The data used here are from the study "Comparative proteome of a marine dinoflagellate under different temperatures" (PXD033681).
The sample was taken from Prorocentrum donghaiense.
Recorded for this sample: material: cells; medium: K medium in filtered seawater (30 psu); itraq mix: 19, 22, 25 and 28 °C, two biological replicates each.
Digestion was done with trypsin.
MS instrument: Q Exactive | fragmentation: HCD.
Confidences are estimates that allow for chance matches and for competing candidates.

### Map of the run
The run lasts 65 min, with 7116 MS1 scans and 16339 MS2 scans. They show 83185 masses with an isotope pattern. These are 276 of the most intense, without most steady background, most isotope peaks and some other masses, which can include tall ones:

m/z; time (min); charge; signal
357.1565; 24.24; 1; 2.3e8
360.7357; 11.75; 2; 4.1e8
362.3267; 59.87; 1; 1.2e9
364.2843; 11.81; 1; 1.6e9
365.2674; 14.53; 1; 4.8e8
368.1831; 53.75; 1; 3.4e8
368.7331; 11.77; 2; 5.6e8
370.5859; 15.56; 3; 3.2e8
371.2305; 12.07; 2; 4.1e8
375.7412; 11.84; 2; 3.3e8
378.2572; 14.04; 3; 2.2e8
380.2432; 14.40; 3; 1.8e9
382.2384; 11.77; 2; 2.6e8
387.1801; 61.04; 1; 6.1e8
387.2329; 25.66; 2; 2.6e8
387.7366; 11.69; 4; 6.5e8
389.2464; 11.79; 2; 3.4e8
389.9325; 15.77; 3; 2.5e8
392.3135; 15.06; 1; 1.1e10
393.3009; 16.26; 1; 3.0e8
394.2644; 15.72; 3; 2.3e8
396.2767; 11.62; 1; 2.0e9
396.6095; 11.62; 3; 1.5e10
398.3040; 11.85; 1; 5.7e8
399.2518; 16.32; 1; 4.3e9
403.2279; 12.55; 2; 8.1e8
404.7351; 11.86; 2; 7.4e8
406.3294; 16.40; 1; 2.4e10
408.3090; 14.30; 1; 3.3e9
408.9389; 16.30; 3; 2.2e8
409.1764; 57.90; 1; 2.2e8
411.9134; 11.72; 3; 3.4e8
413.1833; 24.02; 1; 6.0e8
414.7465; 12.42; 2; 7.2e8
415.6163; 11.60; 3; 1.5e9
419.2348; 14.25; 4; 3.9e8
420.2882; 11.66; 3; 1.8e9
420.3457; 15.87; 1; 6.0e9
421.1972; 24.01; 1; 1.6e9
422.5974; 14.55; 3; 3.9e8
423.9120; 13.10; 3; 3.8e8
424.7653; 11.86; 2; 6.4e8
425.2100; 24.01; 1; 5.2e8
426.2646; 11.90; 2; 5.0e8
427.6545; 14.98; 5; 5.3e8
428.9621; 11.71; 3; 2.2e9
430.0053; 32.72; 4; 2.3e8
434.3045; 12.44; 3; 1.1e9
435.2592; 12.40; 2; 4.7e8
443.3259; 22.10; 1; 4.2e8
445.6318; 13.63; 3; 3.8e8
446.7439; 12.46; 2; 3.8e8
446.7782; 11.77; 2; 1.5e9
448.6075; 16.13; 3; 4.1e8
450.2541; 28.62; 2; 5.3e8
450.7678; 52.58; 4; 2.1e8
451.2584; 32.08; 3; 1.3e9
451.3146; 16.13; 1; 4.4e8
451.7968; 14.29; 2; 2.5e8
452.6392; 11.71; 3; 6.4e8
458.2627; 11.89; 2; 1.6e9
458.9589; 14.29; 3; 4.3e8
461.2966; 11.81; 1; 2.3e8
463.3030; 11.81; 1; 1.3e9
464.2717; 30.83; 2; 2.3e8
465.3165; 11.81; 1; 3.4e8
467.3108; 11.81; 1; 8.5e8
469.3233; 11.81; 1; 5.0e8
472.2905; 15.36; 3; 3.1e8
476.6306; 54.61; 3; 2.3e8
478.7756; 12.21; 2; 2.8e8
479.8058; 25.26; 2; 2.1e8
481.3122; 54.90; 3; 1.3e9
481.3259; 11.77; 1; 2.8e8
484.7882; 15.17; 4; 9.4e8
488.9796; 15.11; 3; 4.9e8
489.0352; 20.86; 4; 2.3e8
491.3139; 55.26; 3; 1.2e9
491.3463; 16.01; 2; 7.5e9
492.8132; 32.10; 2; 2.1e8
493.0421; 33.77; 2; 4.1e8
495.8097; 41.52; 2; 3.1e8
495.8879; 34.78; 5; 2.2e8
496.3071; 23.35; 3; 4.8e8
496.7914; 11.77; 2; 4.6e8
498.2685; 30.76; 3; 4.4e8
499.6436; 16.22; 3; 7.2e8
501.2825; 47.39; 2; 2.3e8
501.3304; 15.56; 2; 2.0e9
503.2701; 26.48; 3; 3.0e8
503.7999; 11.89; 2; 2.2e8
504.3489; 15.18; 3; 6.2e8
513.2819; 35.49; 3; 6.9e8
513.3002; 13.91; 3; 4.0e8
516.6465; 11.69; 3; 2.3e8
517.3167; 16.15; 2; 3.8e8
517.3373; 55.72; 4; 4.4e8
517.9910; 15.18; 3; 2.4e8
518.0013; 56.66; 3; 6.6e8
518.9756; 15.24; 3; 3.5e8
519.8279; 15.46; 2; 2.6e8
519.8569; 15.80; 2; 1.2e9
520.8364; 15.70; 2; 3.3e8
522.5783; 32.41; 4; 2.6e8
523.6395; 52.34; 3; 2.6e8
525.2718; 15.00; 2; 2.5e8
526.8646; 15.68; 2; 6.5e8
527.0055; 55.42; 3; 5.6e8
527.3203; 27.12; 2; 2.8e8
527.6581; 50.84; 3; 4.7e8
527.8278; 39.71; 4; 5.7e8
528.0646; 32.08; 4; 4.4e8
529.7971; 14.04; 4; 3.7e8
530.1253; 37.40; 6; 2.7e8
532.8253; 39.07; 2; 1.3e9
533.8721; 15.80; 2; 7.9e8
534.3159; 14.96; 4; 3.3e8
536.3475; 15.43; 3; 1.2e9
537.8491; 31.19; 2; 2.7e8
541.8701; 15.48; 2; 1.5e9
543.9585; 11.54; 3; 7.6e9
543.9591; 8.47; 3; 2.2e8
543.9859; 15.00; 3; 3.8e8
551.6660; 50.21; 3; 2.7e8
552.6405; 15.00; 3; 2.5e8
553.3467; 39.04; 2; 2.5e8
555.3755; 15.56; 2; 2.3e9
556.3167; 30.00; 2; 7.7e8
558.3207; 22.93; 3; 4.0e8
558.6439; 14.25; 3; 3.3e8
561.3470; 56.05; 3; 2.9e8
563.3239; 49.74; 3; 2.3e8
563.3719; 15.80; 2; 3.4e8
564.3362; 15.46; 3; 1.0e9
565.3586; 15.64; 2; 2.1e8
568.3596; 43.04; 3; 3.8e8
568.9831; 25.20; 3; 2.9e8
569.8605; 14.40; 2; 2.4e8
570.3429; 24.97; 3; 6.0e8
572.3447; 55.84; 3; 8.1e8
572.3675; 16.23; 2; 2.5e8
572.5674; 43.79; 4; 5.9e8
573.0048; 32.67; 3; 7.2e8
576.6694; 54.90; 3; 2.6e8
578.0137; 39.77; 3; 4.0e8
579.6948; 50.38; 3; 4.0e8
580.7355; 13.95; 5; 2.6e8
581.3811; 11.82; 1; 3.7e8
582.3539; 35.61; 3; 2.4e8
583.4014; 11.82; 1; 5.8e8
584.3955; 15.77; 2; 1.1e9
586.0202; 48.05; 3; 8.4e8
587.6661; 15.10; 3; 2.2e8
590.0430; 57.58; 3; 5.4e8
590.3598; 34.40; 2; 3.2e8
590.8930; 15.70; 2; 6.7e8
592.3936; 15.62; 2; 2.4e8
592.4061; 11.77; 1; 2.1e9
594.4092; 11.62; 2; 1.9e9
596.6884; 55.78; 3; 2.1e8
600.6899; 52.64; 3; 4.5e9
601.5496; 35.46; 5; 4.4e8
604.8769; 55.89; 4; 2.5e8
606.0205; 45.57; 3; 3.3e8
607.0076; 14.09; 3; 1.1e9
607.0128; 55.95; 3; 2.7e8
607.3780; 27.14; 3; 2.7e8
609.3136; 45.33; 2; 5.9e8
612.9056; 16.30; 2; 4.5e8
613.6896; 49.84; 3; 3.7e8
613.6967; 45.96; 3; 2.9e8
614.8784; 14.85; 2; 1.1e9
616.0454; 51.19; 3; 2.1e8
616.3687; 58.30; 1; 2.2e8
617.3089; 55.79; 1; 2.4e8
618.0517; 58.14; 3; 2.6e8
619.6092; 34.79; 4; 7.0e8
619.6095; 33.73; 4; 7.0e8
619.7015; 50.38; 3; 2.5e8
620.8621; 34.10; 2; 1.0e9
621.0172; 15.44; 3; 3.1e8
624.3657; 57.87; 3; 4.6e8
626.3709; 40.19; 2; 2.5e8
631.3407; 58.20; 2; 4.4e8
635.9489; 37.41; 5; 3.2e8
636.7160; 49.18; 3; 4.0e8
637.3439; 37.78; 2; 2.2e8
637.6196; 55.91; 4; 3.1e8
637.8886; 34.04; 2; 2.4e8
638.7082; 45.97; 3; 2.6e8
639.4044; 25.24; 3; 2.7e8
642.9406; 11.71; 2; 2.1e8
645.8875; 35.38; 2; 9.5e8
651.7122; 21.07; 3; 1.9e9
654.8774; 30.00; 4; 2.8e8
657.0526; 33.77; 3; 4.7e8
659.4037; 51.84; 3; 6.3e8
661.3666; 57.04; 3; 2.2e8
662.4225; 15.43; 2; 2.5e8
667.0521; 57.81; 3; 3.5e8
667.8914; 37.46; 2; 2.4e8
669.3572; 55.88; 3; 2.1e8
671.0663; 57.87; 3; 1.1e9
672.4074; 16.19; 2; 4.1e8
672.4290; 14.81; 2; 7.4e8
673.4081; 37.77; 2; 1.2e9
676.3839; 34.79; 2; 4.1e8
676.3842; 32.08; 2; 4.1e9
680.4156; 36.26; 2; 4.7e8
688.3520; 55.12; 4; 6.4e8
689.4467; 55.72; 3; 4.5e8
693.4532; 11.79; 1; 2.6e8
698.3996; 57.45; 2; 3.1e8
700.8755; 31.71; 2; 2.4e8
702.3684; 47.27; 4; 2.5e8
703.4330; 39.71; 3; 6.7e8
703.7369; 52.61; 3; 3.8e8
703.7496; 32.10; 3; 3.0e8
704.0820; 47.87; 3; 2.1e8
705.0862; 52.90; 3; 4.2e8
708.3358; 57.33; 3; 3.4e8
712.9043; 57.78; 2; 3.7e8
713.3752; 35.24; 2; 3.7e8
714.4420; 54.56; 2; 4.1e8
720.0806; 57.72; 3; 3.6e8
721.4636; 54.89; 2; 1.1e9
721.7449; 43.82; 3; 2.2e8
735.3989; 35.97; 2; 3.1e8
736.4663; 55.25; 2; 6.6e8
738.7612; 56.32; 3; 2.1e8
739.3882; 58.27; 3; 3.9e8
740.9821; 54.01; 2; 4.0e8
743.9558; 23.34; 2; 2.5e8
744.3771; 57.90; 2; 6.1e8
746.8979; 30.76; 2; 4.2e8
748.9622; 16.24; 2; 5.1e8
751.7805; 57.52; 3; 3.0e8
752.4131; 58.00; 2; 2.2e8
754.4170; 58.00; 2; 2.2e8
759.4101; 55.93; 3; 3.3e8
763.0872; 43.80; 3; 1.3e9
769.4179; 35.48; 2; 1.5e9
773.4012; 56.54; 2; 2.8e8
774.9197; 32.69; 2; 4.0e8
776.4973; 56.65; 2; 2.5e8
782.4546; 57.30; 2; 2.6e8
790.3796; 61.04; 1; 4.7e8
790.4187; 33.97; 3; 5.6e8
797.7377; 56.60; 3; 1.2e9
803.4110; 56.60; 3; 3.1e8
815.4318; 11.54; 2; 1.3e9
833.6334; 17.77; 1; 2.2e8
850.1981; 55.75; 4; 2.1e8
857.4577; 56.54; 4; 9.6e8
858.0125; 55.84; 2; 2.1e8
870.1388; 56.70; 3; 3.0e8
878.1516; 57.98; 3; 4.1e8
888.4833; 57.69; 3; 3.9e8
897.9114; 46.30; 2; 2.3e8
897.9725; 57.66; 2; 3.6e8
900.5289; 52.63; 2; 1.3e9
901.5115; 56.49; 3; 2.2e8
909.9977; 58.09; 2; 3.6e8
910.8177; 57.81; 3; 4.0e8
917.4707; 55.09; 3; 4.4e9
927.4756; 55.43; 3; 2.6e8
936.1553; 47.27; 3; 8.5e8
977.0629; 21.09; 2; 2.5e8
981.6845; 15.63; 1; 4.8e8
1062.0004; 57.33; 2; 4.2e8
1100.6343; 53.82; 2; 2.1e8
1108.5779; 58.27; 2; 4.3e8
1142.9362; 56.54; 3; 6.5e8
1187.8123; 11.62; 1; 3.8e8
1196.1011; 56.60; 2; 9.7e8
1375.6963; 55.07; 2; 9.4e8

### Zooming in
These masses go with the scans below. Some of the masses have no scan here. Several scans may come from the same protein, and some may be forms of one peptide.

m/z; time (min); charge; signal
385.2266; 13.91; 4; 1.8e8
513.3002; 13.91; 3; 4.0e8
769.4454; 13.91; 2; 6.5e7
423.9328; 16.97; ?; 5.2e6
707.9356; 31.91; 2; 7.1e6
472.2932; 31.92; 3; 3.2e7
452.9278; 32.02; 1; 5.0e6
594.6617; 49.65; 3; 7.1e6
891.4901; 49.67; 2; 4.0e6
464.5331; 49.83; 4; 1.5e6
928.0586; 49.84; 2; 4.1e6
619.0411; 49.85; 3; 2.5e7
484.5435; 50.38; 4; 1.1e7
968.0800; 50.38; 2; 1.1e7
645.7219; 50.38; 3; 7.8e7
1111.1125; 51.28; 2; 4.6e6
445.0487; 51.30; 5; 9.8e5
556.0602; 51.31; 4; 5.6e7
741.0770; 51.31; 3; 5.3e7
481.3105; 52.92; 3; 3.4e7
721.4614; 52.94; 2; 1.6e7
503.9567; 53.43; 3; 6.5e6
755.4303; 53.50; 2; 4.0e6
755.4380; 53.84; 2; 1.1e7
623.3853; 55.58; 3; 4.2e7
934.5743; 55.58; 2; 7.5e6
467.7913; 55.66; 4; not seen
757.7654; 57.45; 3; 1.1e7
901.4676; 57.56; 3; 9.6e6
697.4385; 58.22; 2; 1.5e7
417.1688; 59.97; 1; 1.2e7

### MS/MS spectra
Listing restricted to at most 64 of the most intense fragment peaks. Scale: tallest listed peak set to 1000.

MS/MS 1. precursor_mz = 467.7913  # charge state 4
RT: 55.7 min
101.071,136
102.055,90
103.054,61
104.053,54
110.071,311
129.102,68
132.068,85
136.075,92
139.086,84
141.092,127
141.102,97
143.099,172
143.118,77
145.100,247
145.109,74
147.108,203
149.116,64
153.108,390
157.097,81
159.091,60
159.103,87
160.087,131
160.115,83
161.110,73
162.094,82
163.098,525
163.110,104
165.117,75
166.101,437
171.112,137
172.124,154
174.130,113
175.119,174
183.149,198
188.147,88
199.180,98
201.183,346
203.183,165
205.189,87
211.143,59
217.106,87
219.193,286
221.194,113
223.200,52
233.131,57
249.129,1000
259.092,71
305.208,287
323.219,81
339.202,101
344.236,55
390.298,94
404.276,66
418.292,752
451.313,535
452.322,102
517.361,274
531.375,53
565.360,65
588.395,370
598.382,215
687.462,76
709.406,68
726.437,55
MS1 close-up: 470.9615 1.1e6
Suggested sequence: [iTRAQ8plex]-IVAVASSPLQFK[iTRAQ8plex] 0.99
From: 40S ribosomal protein S18 (PCOR1329_LOCUS49514, A0ABN9UL79, Prorocentrum cordatum)
Ion assignments: 451.313 y1, 598.382 y2, 726.437 y3, 418.292 b1, 517.361 b2, 588.395 b3, 687.462 b4, 709.406 y3-NH3, 390.298 a1, 339.202 int. PLQ, 101.071 Q immonium, 305.208 cleaved tag

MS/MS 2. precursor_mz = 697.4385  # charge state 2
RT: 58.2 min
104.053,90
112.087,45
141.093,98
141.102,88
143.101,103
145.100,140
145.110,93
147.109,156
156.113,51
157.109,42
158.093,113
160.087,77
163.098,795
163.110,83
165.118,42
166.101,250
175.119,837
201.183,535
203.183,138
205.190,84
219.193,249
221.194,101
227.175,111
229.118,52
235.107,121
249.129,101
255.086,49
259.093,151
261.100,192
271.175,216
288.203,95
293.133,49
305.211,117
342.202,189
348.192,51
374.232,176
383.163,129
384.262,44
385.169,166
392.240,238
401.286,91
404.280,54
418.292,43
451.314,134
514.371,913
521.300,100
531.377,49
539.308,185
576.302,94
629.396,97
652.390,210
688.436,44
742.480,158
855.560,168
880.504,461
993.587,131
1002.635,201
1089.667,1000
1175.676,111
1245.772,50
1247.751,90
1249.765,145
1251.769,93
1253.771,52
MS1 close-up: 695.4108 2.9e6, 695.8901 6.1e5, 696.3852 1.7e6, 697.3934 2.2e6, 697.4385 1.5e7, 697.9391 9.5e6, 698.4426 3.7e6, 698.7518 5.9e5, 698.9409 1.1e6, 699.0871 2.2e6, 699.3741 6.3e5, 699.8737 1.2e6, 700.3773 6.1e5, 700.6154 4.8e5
Suggested sequence: [iTRAQ8plex]-SFLLDLLLR 0.99
From: Guanylate-binding protein N-terminal domain-containing protein (PCOR1329_LOCUS40207, A0ABN9TLD0, Prorocentrum cordatum)
Ion assignments: 175.119 y1, 288.203 y2, 401.286 y3, 514.371 y4, 629.396 y5, 742.480 y6, 855.560 y7, 1002.635 y8, 392.240 b1, 539.308 b2, 652.390 b3, 880.504 b5, 993.587 b6, 157.109 y1-H2O, 158.093 y1-NH3, 271.175 y2-NH3, 384.262 y3-NH3, 521.300 b2-H2O, 688.436 precursor-H2O^2, 342.202 int. LLD, 112.087 R-NH3 immonium, 305.211 cleaved tag

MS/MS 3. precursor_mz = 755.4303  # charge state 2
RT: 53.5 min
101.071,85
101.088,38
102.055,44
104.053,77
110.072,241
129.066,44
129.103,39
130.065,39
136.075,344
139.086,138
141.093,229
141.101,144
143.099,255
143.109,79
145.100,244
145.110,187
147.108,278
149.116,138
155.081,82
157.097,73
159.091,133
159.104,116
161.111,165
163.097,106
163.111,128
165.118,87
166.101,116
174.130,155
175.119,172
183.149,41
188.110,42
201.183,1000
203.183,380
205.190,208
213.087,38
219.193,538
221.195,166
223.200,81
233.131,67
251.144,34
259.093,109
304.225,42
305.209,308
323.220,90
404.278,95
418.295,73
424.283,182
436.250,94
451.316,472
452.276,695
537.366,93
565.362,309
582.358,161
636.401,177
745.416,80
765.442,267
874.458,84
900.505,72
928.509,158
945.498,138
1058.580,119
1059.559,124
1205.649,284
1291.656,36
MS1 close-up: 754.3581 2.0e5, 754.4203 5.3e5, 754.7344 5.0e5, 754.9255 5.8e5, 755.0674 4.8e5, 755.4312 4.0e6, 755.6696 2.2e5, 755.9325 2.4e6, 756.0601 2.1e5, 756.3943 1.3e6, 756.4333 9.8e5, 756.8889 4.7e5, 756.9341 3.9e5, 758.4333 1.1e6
Suggested sequence: [iTRAQ8plex]-FLAEYMK[iTRAQ8plex] 0.99
From: EF-hand domain-containing protein (PCOR1329_LOCUS70108, A0ABN9WS72, Prorocentrum cordatum)
Ion assignments: 451.316 y1, 582.358 y2, 745.416 y3, 874.458 y4, 945.498 y5, 1058.580 y6, 452.276 b1, 565.362 b2, 636.401 b3, 765.442 b4, 928.509 b5, 1059.559 b6, 424.283 a1, 537.366 a2, 900.505 a5, 102.055 E immonium, 104.053 M immonium, 136.075 Y immonium, 305.209 cleaved tag

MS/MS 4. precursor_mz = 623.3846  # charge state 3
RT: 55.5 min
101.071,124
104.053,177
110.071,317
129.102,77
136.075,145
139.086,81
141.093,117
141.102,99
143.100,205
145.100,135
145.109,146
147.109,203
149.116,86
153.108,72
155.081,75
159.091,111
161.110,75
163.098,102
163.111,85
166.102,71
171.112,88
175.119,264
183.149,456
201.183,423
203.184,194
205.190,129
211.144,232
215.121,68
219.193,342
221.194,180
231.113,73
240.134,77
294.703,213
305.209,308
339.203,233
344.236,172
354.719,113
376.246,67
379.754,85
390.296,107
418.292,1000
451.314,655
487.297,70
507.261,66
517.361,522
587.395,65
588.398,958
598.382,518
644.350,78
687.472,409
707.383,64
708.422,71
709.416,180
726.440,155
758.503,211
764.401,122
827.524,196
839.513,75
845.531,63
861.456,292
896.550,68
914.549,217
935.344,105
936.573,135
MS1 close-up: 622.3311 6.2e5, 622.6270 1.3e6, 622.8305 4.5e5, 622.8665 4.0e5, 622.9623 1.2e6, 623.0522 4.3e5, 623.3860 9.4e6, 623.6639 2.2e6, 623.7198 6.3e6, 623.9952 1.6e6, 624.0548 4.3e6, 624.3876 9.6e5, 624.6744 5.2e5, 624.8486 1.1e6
The same neutral mass as scan 1, at another charge and at about the same time. Recurring here: scan 1's b1, b2, b3, b4, y1, y2 and y3.
Suggested sequence: [iTRAQ8plex]-IVAVASSPLQFK[iTRAQ8plex] 0.99
From: 40S ribosomal protein S18 (PCOR1329_LOCUS49514, A0ABN9UL79, Prorocentrum cordatum)
Ion assignments: 451.314 y1, 598.382 y2, 726.440 y3, 839.513 y4, 936.573 y5, 418.292 b1, 517.361 b2, 588.398 b3, 687.472 b4, 758.503 b5, 845.531 b6, 709.416 y3-NH3, 827.524 b6-H2O, 914.549 b7-H2O, 390.296 a1, 171.112 int. VA, 183.149 int. PL-CO, 211.144 int. PL, 339.203 int. PLQ, 101.071 Q immonium, 305.209 cleaved tag

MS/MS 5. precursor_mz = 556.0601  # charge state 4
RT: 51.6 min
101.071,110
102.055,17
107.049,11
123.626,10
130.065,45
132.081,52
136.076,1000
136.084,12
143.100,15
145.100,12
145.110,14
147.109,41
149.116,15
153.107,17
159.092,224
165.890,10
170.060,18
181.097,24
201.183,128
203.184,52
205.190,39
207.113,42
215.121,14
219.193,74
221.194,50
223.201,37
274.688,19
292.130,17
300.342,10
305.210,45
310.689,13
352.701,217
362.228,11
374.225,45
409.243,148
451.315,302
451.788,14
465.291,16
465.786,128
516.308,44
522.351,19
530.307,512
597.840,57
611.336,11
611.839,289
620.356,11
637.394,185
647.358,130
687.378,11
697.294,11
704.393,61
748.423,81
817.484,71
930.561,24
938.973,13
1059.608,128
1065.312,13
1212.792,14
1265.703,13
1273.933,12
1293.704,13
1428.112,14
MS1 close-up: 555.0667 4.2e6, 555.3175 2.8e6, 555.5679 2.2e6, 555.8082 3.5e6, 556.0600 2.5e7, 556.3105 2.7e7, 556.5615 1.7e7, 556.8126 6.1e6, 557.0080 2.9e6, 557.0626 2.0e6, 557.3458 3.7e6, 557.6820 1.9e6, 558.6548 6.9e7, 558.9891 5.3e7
Suggested sequence: [iTRAQ8plex]-RQDIIEYAYQWK[iTRAQ8plex] 0.99
From: Uncharacterized protein (PCOR1329_LOCUS1933, A0ABN9PCZ0, Prorocentrum cordatum)
Ion assignments: 451.315 y1, 637.394 y2, 704.393 b3, 352.701 b3^2, 817.484 b4, 409.243 b4^2, 930.561 b5, 465.786 b5^2, 1059.608 b6, 530.307 b6^2, 611.839 b7^2, 1293.704 b8, 647.358 b8^2, 310.689 y2-NH3^2, 748.423 y3-NH3, 687.378 b3-NH3, 1265.703 a8, 292.130 int. YQ, 101.071 Q immonium, 102.055 E immonium, 136.076 Y immonium, 159.092 W immonium, 305.210 cleaved tag

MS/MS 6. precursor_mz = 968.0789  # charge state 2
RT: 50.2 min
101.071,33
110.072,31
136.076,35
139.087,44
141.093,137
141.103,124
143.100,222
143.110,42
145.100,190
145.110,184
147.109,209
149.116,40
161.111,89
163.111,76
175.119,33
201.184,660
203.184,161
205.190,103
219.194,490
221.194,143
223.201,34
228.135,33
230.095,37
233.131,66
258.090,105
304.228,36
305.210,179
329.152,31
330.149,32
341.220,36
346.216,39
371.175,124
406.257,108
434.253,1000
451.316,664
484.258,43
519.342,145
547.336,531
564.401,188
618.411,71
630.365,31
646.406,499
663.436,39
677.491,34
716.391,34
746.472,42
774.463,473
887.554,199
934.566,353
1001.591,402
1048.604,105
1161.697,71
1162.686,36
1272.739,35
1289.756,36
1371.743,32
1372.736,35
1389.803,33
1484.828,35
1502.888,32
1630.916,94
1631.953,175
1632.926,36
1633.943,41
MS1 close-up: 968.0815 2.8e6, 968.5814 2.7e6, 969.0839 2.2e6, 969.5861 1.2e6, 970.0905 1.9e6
Suggested sequence: [iTRAQ8plex]-EIVQLNPC[Carbamidomethyl]LIK[iTRAQ8plex] 0.99
From: PseI/NeuA/B-like domain-containing protein (PCOR1329_LOCUS67639, A0ABN9WID4, Prorocentrum cordatum)
Ion assignments: 451.316 y1, 564.401 y2, 677.491 y3, 934.566 y5, 1048.604 y6, 1161.697 y7, 1289.756 y8, 434.253 b1, 547.336 b2, 646.406 b3, 774.463 b4, 887.554 b5, 1001.591 b6, 1371.743 b9, 1484.828 b10, 1272.739 y8-NH3, 406.257 a1, 519.342 a2, 618.411 a3, 746.472 a4, 228.135 int. VQ, 230.095 int. PC[Carbamidomethyl]-CO, 258.090 int. PC[Carbamidomethyl], 341.220 int. IVQ, 371.175 int. PC[Carbamidomethyl]L, 484.258 int. PC[Carbamidomethyl]LI, 101.071 Q immonium, 305.210 cleaved tag, 1372.736 b9 iso1

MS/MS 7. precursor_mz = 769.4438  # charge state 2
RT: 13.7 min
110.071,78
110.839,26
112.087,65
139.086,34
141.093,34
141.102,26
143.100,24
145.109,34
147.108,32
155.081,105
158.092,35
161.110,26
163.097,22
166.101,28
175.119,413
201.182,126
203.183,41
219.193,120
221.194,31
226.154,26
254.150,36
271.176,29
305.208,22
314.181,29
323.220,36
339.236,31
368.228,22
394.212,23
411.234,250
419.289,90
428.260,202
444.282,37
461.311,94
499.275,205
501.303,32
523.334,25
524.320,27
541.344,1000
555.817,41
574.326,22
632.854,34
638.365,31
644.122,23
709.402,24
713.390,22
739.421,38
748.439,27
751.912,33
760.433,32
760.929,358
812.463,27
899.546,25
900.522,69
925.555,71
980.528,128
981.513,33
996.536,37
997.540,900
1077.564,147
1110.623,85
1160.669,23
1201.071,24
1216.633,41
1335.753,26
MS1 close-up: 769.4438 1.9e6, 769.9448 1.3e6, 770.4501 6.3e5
Suggested sequence: [iTRAQ8plex]-RGHAVGDIPGVR 0.99
From: 40S ribosomal protein S23 (PCOR1329_LOCUS23247, A0ABN9RSA2, Prorocentrum cordatum)
Ion assignments: 175.119 y1, 428.260 y4, 541.344 y5, 713.390 y7, 812.463 y8, 1077.564 y11, 461.311 b1, 997.540 b7, 499.275 b7^2, 1110.623 b8, 555.817 b8^2, 632.854 b10^2, 158.092 y1-NH3, 314.181 y3-NH3, 411.234 y4-NH3, 524.320 y5-NH3, 501.303 b2-NH3, 638.365 b3-NH3, 709.402 b4-NH3, 760.433 precursor-H2O^2, 760.929 precursor-NH3^2, 155.081 int. PG, 254.150 int. PGV, 110.071 H immonium, 112.087 R-NH3 immonium

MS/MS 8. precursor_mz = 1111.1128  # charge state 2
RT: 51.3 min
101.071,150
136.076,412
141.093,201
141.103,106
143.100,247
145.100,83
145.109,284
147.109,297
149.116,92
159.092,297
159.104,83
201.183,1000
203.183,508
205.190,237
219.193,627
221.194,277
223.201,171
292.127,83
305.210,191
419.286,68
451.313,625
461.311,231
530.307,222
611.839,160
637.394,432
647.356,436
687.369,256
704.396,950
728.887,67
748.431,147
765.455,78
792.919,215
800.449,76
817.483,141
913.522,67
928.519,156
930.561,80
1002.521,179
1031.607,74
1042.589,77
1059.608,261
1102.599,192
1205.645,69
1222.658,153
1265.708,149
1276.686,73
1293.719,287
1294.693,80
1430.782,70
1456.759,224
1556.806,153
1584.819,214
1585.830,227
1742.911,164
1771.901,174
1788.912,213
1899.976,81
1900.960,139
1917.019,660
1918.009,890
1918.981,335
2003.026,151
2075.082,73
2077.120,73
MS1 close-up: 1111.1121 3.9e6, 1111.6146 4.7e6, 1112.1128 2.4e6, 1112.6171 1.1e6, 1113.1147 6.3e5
The same neutral mass as scan 5, at another charge and at about the same time. Shared peaks include that scan's b5, b6, b6^2, b7^2, b8, b8^2, y1 and y2.
Suggested sequence: [iTRAQ8plex]-RQDIIEYAYQWK[iTRAQ8plex] 0.99
From: Uncharacterized protein (PCOR1329_LOCUS1933, A0ABN9PCZ0, Prorocentrum cordatum)
Ion assignments: 451.313 y1, 637.394 y2, 765.455 y3, 928.519 y4, 461.311 b1, 704.396 b3, 817.483 b4, 930.561 b5, 1059.608 b6, 530.307 b6^2, 1222.658 b7, 611.839 b7^2, 1293.719 b8, 647.356 b8^2, 1456.759 b9, 728.887 b9^2, 1584.819 b10, 792.919 b10^2, 748.431 y3-NH3, 1742.911 y11-H2O, 687.369 b3-NH3, 800.449 b4-NH3, 1042.589 b6-NH3, 1205.645 b7-NH3, 1276.686 b8-NH3, 1031.607 a6, 1265.708 a8, 1102.599 precursor-NH3^2, 292.127 int. YQ, 101.071 Q immonium, 136.076 Y immonium, 159.092 W immonium, 305.210 cleaved tag, 1585.830 b10 iso1

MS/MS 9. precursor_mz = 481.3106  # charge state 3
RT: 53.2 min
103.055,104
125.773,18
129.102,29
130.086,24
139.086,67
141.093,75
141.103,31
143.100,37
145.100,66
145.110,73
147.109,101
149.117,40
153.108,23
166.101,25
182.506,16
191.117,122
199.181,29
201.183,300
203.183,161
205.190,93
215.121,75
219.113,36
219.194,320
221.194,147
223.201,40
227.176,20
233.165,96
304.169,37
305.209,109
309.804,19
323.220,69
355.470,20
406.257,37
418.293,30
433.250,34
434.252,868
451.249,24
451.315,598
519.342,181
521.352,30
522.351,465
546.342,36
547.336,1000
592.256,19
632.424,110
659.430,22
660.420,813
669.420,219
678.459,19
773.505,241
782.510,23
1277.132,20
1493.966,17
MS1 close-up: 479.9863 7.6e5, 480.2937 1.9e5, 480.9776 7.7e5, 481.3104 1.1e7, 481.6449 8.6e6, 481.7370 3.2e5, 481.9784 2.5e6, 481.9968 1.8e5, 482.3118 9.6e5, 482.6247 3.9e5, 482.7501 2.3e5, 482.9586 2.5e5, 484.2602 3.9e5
Suggested sequence: [iTRAQ8plex]-EILLFAK[iTRAQ8plex] 0.95
From: Uncharacterized protein (PCOR1329_LOCUS42600, A0ABN9TV18, Prorocentrum cordatum)
Ion assignments: 451.315 y1, 522.351 y2, 669.420 y3, 782.510 y4, 434.252 b1, 547.336 b2, 660.420 b3, 773.505 b4, 406.257 a1, 519.342 a2, 632.424 a3, 191.117 int. FA-CO, 199.181 int. IL-CO, 219.113 int. FA, 227.176 int. IL, 305.209 cleaved tag

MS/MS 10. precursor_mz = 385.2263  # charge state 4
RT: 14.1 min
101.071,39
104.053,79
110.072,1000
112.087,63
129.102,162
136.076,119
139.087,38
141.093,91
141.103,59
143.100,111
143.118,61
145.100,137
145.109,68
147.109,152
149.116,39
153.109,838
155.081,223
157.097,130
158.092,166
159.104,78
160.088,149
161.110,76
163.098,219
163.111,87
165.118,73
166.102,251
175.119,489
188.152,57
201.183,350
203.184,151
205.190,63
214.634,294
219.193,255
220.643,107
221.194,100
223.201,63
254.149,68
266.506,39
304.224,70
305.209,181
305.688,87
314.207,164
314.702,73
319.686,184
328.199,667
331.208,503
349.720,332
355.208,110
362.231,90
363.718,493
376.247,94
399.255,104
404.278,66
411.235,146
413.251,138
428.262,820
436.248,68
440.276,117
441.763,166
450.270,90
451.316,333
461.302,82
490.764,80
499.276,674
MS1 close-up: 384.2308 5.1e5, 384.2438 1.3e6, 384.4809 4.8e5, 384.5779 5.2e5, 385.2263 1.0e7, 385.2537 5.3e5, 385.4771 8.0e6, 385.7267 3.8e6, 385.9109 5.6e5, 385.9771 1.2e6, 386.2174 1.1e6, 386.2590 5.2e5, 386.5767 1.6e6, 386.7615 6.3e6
The same neutral mass as scan 7, in a different charge state and at about the same time. Shared peaks include that scan's b7^2, y1 and y4.
Suggested sequence: [iTRAQ8plex]-RGHAVGDIPGVR 0.99
From: 40S ribosomal protein S23 (PCOR1329_LOCUS23247, A0ABN9RSA2, Prorocentrum cordatum)
Ion assignments: 175.119 y1, 331.208 y3, 428.262 y4, 214.634 y4^2, 328.199 b3^2, 363.718 b4^2, 413.251 b5^2, 441.763 b6^2, 499.276 b7^2, 158.092 y1-NH3, 411.235 y4-NH3, 319.686 b3-NH3^2, 355.208 b4-NH3^2, 490.764 b7-NH3^2, 129.102 int. VG-CO, 155.081 int. PG, 157.097 int. VG, 254.149 int. PGV, 110.072 H immonium, 112.087 R-NH3 immonium

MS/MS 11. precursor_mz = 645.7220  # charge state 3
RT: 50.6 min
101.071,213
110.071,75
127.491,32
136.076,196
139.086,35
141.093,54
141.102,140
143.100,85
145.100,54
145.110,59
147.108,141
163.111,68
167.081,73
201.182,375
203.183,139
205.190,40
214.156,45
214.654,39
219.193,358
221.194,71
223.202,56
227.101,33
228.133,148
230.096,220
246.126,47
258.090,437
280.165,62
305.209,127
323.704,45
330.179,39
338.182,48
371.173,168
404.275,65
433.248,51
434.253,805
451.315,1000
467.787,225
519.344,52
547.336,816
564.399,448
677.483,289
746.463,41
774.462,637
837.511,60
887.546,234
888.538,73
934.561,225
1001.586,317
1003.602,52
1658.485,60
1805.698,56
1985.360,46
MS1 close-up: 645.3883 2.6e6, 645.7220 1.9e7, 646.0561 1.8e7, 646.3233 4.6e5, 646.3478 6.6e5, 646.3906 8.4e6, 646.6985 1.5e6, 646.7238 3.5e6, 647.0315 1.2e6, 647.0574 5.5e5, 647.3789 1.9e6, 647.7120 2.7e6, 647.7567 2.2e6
Same neutral mass as scan 6, at another charge and at about the same time. Recurring here: scan 6's b2, b4, b5, b6, y1, y2, y3 and y5.
Suggested sequence: [iTRAQ8plex]-EIVQLNPC[Carbamidomethyl]LIK[iTRAQ8plex] 0.99
From: PseI/NeuA/B-like domain-containing protein (PCOR1329_LOCUS67639, A0ABN9WID4, Prorocentrum cordatum)
Ion assignments: 451.315 y1, 564.399 y2, 677.483 y3, 837.511 y4, 934.561 y5, 467.787 y5^2, 434.253 b1, 547.336 b2, 774.462 b4, 887.546 b5, 1001.586 b6, 519.344 a2, 746.463 a4, 228.133 int. VQ, 230.096 int. PC[Carbamidomethyl]-CO, 258.090 int. PC[Carbamidomethyl], 371.173 int. PC[Carbamidomethyl]L, 101.071 Q immonium, 305.209 cleaved tag

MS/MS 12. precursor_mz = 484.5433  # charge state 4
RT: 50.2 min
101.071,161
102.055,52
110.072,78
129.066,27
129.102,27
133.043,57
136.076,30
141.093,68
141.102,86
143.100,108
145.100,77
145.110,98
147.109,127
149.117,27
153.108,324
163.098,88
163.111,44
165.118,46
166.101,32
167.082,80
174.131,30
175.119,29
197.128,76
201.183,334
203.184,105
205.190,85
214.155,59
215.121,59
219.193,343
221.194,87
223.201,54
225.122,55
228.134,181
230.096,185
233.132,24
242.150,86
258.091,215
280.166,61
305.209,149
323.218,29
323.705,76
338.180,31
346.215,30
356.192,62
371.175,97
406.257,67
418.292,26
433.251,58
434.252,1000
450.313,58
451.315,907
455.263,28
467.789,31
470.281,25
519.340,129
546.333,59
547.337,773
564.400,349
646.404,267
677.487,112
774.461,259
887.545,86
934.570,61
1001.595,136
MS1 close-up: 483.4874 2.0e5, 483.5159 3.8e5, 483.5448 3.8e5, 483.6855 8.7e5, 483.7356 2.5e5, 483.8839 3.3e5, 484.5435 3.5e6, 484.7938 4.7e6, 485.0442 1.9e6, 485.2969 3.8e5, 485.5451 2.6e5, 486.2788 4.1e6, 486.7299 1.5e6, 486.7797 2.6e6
Same neutral mass as scan 11, in a different charge state and at about the same time. The peaks in common include scan 11's b4, b5, b6, y1, y2, y3, y5 and y5^2.
Suggested sequence: [iTRAQ8plex]-EIVQLNPC[Carbamidomethyl]LIK[iTRAQ8plex] 0.99
From: PseI/NeuA/B-like domain-containing protein (PCOR1329_LOCUS67639, A0ABN9WID4, Prorocentrum cordatum)
Ion assignments: 451.315 y1, 564.400 y2, 677.487 y3, 934.570 y5, 467.789 y5^2, 434.252 b1, 547.337 b2, 646.404 b3, 774.461 b4, 887.545 b5, 1001.595 b6, 406.257 a1, 519.340 a2, 214.155 int. QL-CO, 228.134 int. VQ, 230.096 int. PC[Carbamidomethyl]-CO, 242.150 int. QL, 258.091 int. PC[Carbamidomethyl], 356.192 int. QLN, 371.175 int. PC[Carbamidomethyl]L, 455.263 int. VQLN, 101.071 Q immonium, 102.055 E immonium, 133.043 C(cam) immonium, 305.209 cleaved tag

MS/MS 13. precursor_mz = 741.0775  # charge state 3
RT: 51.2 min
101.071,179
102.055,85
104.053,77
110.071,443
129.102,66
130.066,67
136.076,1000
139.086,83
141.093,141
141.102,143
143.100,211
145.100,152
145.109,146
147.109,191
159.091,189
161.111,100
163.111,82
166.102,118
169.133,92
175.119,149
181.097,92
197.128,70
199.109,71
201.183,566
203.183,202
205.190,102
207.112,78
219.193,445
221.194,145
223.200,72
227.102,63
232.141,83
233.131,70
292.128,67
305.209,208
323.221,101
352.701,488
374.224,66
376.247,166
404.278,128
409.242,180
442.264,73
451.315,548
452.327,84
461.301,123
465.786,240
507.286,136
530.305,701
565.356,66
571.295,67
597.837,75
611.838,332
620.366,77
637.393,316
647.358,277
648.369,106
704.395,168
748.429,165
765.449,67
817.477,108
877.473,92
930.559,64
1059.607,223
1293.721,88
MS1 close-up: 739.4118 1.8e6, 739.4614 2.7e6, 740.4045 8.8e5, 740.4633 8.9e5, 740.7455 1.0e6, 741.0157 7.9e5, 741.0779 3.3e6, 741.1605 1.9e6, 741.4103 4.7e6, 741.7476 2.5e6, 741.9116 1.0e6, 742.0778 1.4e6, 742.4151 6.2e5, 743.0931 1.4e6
The same neutral mass as scan 8, at another charge and at about the same time. The peaks in common include that scan's b5, b6, b6^2, b7^2, b8^2, y1, y2 and y3.
Suggested sequence: [iTRAQ8plex]-RQDIIEYAYQWK[iTRAQ8plex] 0.99
From: Uncharacterized protein (PCOR1329_LOCUS1933, A0ABN9PCZ0, Prorocentrum cordatum)
Ion assignments: 451.315 y1, 637.393 y2, 765.449 y3, 704.395 b3, 352.701 b3^2, 817.477 b4, 409.242 b4^2, 930.559 b5, 465.786 b5^2, 1059.607 b6, 530.305 b6^2, 611.838 b7^2, 647.358 b8^2, 620.366 y2-NH3, 748.429 y3-NH3, 292.128 int. YQ, 101.071 Q immonium, 102.055 E immonium, 136.076 Y immonium, 159.091 W immonium, 305.209 cleaved tag

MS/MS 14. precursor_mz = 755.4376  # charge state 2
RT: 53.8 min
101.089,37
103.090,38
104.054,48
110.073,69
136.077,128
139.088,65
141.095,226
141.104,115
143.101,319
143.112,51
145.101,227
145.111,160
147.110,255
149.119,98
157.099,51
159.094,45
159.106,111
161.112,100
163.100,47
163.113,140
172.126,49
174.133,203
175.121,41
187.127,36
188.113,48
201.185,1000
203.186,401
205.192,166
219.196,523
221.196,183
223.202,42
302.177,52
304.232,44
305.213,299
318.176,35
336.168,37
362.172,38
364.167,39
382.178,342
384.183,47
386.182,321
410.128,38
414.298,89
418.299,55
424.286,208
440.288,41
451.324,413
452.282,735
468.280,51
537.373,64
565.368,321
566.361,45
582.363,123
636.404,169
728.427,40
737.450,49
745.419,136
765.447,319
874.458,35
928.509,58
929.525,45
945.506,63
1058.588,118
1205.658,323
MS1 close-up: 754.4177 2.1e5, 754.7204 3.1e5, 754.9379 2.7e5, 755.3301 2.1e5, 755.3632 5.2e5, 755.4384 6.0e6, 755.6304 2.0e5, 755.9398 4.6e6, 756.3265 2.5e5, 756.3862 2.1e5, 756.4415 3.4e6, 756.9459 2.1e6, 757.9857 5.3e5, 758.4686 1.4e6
The same precursor as scan 3 and at about the same time. The peaks in common include that scan's b4, b5, y1, y2, y3, y4, y5 and y6.
Suggested sequence: [iTRAQ8plex]-FLAEYMK[iTRAQ8plex] 0.90
From: EF-hand domain-containing protein (PCOR1329_LOCUS70108, A0ABN9WS72, Prorocentrum cordatum)
Ion assignments: 451.324 y1, 582.363 y2, 745.419 y3, 874.458 y4, 945.506 y5, 1058.588 y6, 452.282 b1, 565.368 b2, 636.404 b3, 765.447 b4, 928.509 b5, 424.286 a1, 537.373 a2, 737.450 a4, 104.054 M immonium, 136.077 Y immonium, 305.213 cleaved tag

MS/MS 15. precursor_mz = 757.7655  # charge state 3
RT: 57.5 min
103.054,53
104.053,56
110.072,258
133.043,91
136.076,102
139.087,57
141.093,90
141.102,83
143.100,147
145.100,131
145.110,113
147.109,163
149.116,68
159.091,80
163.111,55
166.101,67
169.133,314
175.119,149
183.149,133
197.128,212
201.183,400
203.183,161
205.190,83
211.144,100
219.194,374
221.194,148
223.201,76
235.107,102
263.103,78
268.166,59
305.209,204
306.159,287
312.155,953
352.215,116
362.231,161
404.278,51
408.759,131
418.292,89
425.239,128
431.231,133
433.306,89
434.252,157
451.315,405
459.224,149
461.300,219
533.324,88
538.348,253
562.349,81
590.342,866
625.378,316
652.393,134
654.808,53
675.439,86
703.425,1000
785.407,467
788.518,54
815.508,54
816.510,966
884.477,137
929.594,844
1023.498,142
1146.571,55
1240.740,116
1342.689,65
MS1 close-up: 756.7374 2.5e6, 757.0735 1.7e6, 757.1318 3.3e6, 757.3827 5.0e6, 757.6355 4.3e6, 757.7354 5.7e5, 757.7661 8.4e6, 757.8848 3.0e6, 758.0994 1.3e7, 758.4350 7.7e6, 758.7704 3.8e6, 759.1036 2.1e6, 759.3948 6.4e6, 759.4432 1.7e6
Suggested sequence: [iTRAQ8plex]-DIGILILEVNAHELMQR with an M+3 precursor 0.55
From: IBB domain-containing protein (PCOR1329_LOCUS59220, A0ABN9VMX3, Prorocentrum cordatum), if the peptide is right
Ion assignments: 175.119 y1, 533.324 b2, 590.342 b3, 703.425 b4, 816.510 b5, 929.594 b6, 562.349 a3, 788.518 a5, 104.053 M immonium, 110.072 H immonium, 305.209 cleaved tag

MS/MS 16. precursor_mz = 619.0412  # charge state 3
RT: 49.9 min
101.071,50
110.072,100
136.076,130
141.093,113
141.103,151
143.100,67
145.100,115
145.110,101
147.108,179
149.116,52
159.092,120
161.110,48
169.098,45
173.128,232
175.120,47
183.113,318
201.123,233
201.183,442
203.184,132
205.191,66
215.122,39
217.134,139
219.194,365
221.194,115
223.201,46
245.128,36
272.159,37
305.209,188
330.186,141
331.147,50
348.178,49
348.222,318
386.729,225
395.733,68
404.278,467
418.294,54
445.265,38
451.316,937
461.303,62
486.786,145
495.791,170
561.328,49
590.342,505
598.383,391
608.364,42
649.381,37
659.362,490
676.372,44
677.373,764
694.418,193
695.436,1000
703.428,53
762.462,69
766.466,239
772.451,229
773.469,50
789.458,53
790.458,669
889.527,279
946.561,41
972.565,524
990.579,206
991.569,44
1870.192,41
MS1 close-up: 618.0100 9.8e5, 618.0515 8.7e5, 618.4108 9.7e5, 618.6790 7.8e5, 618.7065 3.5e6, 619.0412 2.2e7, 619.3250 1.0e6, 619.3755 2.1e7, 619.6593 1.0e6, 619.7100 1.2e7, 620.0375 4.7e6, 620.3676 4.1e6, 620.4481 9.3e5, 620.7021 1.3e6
Suggested sequence: [iTRAQ8plex]-VGESIVTVAPFK[iTRAQ8plex] 0.99
From: Polyadenylate-binding protein (PCOR1329_LOCUS9177, A0ABN9Q9M6, Prorocentrum cordatum)
Ion assignments: 451.316 y1, 598.383 y2, 695.436 y3, 348.222 y3^2, 766.466 y4, 404.278 b1, 461.303 b2, 590.342 b3, 677.373 b4, 790.458 b5, 889.527 b6, 990.579 b7, 659.362 b4-H2O, 772.451 b5-H2O, 972.565 b7-H2O, 649.381 a4, 762.462 a5, 141.103 int. AP-CO, 169.098 int. AP, 173.128 int. SI-CO, 183.113 int. SI-H2O, 201.123 int. SI, 217.134 int. PF-CO, 245.128 int. PF, 272.159 int. TVA, 305.209 cleaved tag

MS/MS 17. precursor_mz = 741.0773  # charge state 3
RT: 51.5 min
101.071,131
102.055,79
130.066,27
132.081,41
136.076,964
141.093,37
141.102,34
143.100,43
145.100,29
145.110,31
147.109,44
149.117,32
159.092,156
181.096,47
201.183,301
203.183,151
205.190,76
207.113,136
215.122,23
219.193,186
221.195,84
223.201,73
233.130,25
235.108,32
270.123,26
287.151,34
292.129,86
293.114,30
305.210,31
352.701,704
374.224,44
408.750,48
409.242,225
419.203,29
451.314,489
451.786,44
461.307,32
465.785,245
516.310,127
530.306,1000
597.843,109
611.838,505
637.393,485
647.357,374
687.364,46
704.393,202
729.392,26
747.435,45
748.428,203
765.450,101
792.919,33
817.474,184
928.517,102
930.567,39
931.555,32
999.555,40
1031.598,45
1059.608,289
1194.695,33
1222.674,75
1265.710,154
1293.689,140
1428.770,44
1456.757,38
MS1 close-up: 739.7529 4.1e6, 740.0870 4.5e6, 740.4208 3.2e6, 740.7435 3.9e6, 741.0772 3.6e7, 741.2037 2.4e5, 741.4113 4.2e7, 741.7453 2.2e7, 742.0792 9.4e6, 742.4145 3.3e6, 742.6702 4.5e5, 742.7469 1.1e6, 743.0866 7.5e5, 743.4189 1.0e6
The same precursor as scan 13 and at about the same time. Shared peaks include that scan's b5^2, b6, b6^2, b7^2, b8^2, y1, y2 and y3.
Suggested sequence: [iTRAQ8plex]-RQDIIEYAYQWK[iTRAQ8plex] 0.99
From: Uncharacterized protein (PCOR1329_LOCUS1933, A0ABN9PCZ0, Prorocentrum cordatum)
Ion assignments: 451.314 y1, 637.393 y2, 765.450 y3, 928.517 y4, 999.555 y5, 461.307 b1, 704.393 b3, 352.701 b3^2, 817.474 b4, 409.242 b4^2, 930.567 b5, 465.785 b5^2, 1059.608 b6, 530.306 b6^2, 1222.674 b7, 611.838 b7^2, 1293.689 b8, 647.357 b8^2, 1456.757 b9, 792.919 b10^2, 748.428 y3-NH3, 687.364 b3-NH3, 1265.710 a8, 1428.770 a9, 207.113 int. YA-CO, 235.108 int. YA, 292.129 int. YQ, 293.114 int. EY, 101.071 Q immonium, 102.055 E immonium, 136.076 Y immonium, 159.092 W immonium, 305.210 cleaved tag

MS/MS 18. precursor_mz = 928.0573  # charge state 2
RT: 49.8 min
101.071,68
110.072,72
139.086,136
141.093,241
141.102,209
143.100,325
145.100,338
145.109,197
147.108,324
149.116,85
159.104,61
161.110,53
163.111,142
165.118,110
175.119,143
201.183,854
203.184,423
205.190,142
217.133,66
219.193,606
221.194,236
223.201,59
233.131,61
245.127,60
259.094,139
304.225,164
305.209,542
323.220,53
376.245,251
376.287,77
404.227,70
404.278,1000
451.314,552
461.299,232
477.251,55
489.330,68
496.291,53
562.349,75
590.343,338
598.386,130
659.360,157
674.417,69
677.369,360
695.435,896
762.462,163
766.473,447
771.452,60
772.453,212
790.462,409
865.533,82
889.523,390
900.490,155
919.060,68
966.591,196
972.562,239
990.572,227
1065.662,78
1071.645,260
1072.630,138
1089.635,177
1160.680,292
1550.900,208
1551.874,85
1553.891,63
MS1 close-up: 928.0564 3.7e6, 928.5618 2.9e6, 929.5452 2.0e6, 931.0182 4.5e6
The same neutral mass as scan 16, at another charge and at about the same time. The peaks in common include scan 16's b4, b5, b6, b7, y1, y2, y3 and y4.
Suggested sequence: [iTRAQ8plex]-VGESIVTVAPFK[iTRAQ8plex] 0.99
From: Polyadenylate-binding protein (PCOR1329_LOCUS9177, A0ABN9Q9M6, Prorocentrum cordatum)
Ion assignments: 451.314 y1, 598.386 y2, 695.435 y3, 766.473 y4, 865.533 y5, 966.591 y6, 1065.662 y7, 404.278 b1, 461.299 b2, 590.343 b3, 677.369 b4, 790.462 b5, 889.523 b6, 990.572 b7, 1089.635 b8, 1160.680 b9, 659.360 b4-H2O, 772.453 b5-H2O, 972.562 b7-H2O, 1071.645 b8-H2O, 376.287 a1, 562.349 a3, 762.462 a5, 919.060 precursor-H2O^2, 217.133 int. PF-CO, 245.127 int. PF, 305.209 cleaved tag

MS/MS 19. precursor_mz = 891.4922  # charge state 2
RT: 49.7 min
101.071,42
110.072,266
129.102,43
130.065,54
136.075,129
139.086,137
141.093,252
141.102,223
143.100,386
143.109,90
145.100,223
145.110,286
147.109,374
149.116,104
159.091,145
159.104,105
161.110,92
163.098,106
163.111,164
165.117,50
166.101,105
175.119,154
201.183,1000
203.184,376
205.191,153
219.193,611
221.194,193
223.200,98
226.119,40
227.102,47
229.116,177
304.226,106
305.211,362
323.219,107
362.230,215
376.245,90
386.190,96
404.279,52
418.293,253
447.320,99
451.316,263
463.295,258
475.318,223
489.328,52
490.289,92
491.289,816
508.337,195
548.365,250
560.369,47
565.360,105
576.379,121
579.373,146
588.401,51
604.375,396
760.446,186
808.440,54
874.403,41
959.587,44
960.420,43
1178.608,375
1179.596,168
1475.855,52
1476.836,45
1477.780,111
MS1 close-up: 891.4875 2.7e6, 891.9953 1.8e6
Suggested sequence: [iTRAQ8plex]-WIPSWNDAGK[iTRAQ8plex] 0.90
From: Uncharacterized protein (PCOR1329_LOCUS45043, A0ABN9U5J2, Prorocentrum cordatum)
Ion assignments: 451.316 y1, 508.337 y2, 579.373 y3, 808.440 y5, 1178.608 y8, 491.289 b1, 604.375 b2, 463.295 a1, 576.379 a2, 159.091 W immonium, 305.211 cleaved tag

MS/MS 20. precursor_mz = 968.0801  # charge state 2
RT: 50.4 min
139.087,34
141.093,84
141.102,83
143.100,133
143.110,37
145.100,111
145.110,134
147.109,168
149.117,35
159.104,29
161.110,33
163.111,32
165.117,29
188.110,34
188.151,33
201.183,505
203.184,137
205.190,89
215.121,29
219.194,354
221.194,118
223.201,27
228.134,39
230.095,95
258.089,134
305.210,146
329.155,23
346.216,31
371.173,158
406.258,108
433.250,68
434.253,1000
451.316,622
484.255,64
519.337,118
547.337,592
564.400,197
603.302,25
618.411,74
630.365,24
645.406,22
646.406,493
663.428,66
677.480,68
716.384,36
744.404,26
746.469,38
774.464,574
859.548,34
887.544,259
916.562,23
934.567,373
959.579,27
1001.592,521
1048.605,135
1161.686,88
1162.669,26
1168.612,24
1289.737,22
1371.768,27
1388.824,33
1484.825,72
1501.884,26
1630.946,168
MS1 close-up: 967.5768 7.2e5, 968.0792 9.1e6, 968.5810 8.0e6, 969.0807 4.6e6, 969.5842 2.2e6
Same neutral mass as scan 11, in a different charge state and at about the same time. Shared peaks include that scan's b2, b4, b5, b6, y1, y2, y3 and y5.
Suggested sequence: [iTRAQ8plex]-EIVQLNPC[Carbamidomethyl]LIK[iTRAQ8plex] 0.99
From: PseI/NeuA/B-like domain-containing protein (PCOR1329_LOCUS67639, A0ABN9WID4, Prorocentrum cordatum)
Ion assignments: 451.316 y1, 564.400 y2, 677.480 y3, 934.567 y5, 1048.605 y6, 1161.686 y7, 1289.737 y8, 1388.824 y9, 1501.884 y10, 434.253 b1, 547.337 b2, 646.406 b3, 774.464 b4, 887.544 b5, 1001.592 b6, 1371.768 b9, 1484.825 b10, 406.258 a1, 519.337 a2, 618.411 a3, 746.469 a4, 859.548 a5, 228.134 int. VQ, 230.095 int. PC[Carbamidomethyl]-CO, 258.089 int. PC[Carbamidomethyl], 371.173 int. PC[Carbamidomethyl]L, 484.255 int. PC[Carbamidomethyl]LI, 305.210 cleaved tag

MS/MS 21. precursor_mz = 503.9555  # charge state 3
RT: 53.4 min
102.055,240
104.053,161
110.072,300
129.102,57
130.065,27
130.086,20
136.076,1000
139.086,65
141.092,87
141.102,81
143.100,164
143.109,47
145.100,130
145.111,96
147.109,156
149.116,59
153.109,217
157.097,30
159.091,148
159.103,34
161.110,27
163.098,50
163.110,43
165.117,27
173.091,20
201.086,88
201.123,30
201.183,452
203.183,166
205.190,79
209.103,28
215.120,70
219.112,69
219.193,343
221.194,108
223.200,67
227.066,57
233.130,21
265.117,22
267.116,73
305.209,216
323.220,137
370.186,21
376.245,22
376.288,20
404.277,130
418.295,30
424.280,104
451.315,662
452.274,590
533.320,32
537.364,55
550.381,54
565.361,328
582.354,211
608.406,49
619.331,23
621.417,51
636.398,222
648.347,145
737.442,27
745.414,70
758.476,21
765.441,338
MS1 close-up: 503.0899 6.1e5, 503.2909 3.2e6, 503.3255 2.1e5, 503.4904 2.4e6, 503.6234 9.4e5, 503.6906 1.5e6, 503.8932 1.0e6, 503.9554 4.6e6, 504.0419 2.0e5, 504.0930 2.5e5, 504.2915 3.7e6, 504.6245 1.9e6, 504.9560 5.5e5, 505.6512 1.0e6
Same neutral mass as scan 3, in a different charge state and at about the same time. Recurring here: that scan's b1, b2, b3, b4, y1, y2 and y3.
Suggested sequence: [iTRAQ8plex]-FLAEYMK[iTRAQ8plex] 0.99
From: EF-hand domain-containing protein (PCOR1329_LOCUS70108, A0ABN9WS72, Prorocentrum cordatum)
Ion assignments: 451.315 y1, 582.354 y2, 745.414 y3, 452.274 b1, 565.361 b2, 636.398 b3, 765.441 b4, 424.280 a1, 537.364 a2, 608.406 a3, 737.442 a4, 173.091 int. AE-CO, 201.086 int. AE, 102.055 E immonium, 104.053 M immonium, 136.076 Y immonium, 305.209 cleaved tag

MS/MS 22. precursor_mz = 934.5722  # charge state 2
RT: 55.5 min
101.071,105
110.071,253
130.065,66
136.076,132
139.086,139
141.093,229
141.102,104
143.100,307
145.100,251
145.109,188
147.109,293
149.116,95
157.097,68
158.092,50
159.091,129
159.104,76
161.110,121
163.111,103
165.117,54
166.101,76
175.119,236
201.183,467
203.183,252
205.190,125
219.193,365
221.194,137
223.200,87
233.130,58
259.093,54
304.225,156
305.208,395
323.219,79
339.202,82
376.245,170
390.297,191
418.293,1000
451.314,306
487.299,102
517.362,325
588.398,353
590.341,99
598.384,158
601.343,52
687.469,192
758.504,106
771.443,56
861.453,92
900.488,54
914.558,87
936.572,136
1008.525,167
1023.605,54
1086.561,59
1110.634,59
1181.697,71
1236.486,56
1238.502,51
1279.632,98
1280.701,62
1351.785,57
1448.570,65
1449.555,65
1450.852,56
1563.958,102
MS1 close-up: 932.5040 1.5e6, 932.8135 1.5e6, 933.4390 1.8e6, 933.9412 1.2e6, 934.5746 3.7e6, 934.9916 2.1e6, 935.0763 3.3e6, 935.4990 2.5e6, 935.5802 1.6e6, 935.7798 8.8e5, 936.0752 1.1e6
Same neutral mass as scan 4, in a different charge state and at about the same time. Shared peaks include that scan's b1, b2, b3, b4, b5, y1, y2 and y5.
Suggested sequence: [iTRAQ8plex]-IVAVASSPLQFK[iTRAQ8plex] 0.99
From: 40S ribosomal protein S18 (PCOR1329_LOCUS49514, A0ABN9UL79, Prorocentrum cordatum)
Ion assignments: 451.314 y1, 598.384 y2, 936.572 y5, 1023.605 y6, 1110.634 y7, 1351.785 y10, 1450.852 y11, 418.293 b1, 517.362 b2, 588.398 b3, 687.469 b4, 758.504 b5, 914.558 b7-H2O, 390.297 a1, 339.202 int. PLQ, 101.071 Q immonium, 305.208 cleaved tag

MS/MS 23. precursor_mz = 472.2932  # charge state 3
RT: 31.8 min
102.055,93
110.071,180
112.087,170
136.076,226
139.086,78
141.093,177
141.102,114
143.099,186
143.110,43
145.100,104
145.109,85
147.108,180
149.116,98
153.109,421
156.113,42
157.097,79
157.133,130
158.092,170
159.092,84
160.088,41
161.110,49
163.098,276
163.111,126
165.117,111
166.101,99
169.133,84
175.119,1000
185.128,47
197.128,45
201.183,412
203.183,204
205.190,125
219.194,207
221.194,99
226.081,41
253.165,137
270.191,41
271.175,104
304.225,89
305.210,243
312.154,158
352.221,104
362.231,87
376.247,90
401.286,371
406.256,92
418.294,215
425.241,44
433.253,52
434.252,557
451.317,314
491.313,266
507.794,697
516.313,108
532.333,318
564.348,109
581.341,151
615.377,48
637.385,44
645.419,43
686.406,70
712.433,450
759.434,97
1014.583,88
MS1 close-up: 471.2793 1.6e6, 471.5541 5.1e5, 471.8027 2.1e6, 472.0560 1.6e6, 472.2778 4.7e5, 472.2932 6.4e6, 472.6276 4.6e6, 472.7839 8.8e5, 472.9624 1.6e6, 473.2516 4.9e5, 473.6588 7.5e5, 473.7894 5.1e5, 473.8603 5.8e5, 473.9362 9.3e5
Suggested sequence: [iTRAQ8plex]-ELRPVDIIR 0.98
From: RAP domain-containing protein (PCOR1329_LOCUS62864, A0ABN9W0C8, Prorocentrum cordatum)
Ion assignments: 175.119 y1, 401.286 y3, 516.313 y4, 615.377 y5, 712.433 y6, 491.313 y8^2, 434.252 b1, 352.221 b3^2, 1014.583 b6, 507.794 b6^2, 158.092 y1-NH3, 270.191 y2-H2O, 271.175 y2-NH3, 686.406 b3-NH3, 406.256 a1, 312.154 int. PVD, 425.241 int. PVDI, 102.055 E immonium, 112.087 R-NH3 immonium, 305.210 cleaved tag

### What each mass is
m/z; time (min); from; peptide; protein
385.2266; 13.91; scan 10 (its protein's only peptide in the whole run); [iTRAQ8plex]-RGHAVGDIPGVR; 40S ribosomal protein S23 (A0ABN9RSA2) (rests on one peptide)
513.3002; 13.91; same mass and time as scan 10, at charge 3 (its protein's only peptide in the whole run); [iTRAQ8plex]-RGHAVGDIPGVR; 40S ribosomal protein S23 (A0ABN9RSA2) (rests on one peptide)
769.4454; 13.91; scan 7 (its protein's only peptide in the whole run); [iTRAQ8plex]-RGHAVGDIPGVR; 40S ribosomal protein S23 (A0ABN9RSA2) (rests on one peptide)
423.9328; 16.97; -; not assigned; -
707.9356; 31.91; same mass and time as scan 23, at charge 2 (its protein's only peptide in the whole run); [iTRAQ8plex]-ELRPVDIIR; RAP domain-containing protein (A0ABN9W0C8) (rests on one peptide)
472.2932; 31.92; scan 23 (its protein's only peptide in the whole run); [iTRAQ8plex]-ELRPVDIIR; RAP domain-containing protein (A0ABN9W0C8) (rests on one peptide)
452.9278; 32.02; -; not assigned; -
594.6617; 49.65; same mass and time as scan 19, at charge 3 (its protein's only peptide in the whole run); [iTRAQ8plex]-WIPSWNDAGK[iTRAQ8plex]; Uncharacterized protein (A0ABN9U5J2) (rests on one peptide)
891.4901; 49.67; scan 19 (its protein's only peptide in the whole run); [iTRAQ8plex]-WIPSWNDAGK[iTRAQ8plex]; Uncharacterized protein (A0ABN9U5J2) (rests on one peptide)
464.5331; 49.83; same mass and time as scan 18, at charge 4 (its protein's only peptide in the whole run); [iTRAQ8plex]-VGESIVTVAPFK[iTRAQ8plex]; Polyadenylate-binding protein (A0ABN9Q9M6) (rests on one peptide)
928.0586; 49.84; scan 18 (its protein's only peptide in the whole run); [iTRAQ8plex]-VGESIVTVAPFK[iTRAQ8plex]; Polyadenylate-binding protein (A0ABN9Q9M6) (rests on one peptide)
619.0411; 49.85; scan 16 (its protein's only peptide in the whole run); [iTRAQ8plex]-VGESIVTVAPFK[iTRAQ8plex]; Polyadenylate-binding protein (A0ABN9Q9M6) (rests on one peptide)
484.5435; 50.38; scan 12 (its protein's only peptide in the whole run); [iTRAQ8plex]-EIVQLNPC[Carbamidomethyl]LIK[iTRAQ8plex]; PseI/NeuA/B-like domain-containing protein (A0ABN9WID4) (rests on one peptide)
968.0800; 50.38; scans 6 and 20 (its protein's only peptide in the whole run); [iTRAQ8plex]-EIVQLNPC[Carbamidomethyl]LIK[iTRAQ8plex]; PseI/NeuA/B-like domain-containing protein (A0ABN9WID4) (rests on one peptide)
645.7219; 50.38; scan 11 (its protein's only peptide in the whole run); [iTRAQ8plex]-EIVQLNPC[Carbamidomethyl]LIK[iTRAQ8plex]; PseI/NeuA/B-like domain-containing protein (A0ABN9WID4) (rests on one peptide)
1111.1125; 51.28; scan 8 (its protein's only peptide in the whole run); [iTRAQ8plex]-RQDIIEYAYQWK[iTRAQ8plex]; Uncharacterized protein (A0ABN9PCZ0) (rests on one peptide)
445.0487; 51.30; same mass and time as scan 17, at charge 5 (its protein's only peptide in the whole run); [iTRAQ8plex]-RQDIIEYAYQWK[iTRAQ8plex]; Uncharacterized protein (A0ABN9PCZ0) (rests on one peptide)
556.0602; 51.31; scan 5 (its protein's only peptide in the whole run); [iTRAQ8plex]-RQDIIEYAYQWK[iTRAQ8plex]; Uncharacterized protein (A0ABN9PCZ0) (rests on one peptide)
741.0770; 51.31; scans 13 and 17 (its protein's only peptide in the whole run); [iTRAQ8plex]-RQDIIEYAYQWK[iTRAQ8plex]; Uncharacterized protein (A0ABN9PCZ0) (rests on one peptide)
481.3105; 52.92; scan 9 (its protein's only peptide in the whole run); [iTRAQ8plex]-EILLFAK[iTRAQ8plex]; Uncharacterized protein (A0ABN9TV18) (rests on one peptide)
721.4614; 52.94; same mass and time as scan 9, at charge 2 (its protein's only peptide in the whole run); [iTRAQ8plex]-EILLFAK[iTRAQ8plex]; Uncharacterized protein (A0ABN9TV18) (rests on one peptide)
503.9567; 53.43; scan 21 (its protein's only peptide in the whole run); [iTRAQ8plex]-FLAEYMK[iTRAQ8plex]; EF-hand domain-containing protein (A0ABN9WS72) (rests on one peptide)
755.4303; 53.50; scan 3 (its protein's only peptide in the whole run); [iTRAQ8plex]-FLAEYMK[iTRAQ8plex]; EF-hand domain-containing protein (A0ABN9WS72) (rests on one peptide)
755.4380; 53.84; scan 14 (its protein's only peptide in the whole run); [iTRAQ8plex]-FLAEYMK[iTRAQ8plex]; EF-hand domain-containing protein (A0ABN9WS72) (rests on one peptide)
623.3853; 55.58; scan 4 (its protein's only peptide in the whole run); [iTRAQ8plex]-IVAVASSPLQFK[iTRAQ8plex]; 40S ribosomal protein S18 (A0ABN9UL79) (rests on one peptide)
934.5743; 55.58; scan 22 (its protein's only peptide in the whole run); [iTRAQ8plex]-IVAVASSPLQFK[iTRAQ8plex]; 40S ribosomal protein S18 (A0ABN9UL79) (rests on one peptide)
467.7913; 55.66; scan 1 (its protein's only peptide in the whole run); [iTRAQ8plex]-IVAVASSPLQFK[iTRAQ8plex]; 40S ribosomal protein S18 (A0ABN9UL79) (rests on one peptide)
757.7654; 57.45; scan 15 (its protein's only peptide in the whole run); [iTRAQ8plex]-DIGILILEVNAHELMQR with an M+3 precursor (uncertain); IBB domain-containing protein (A0ABN9VMX3), if the peptide is right (rests on one peptide)
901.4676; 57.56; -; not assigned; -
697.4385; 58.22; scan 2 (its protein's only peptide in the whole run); [iTRAQ8plex]-SFLLDLLLR; Guanylate-binding protein N-terminal domain-containing protein (A0ABN9TLD0) (rests on one peptide)
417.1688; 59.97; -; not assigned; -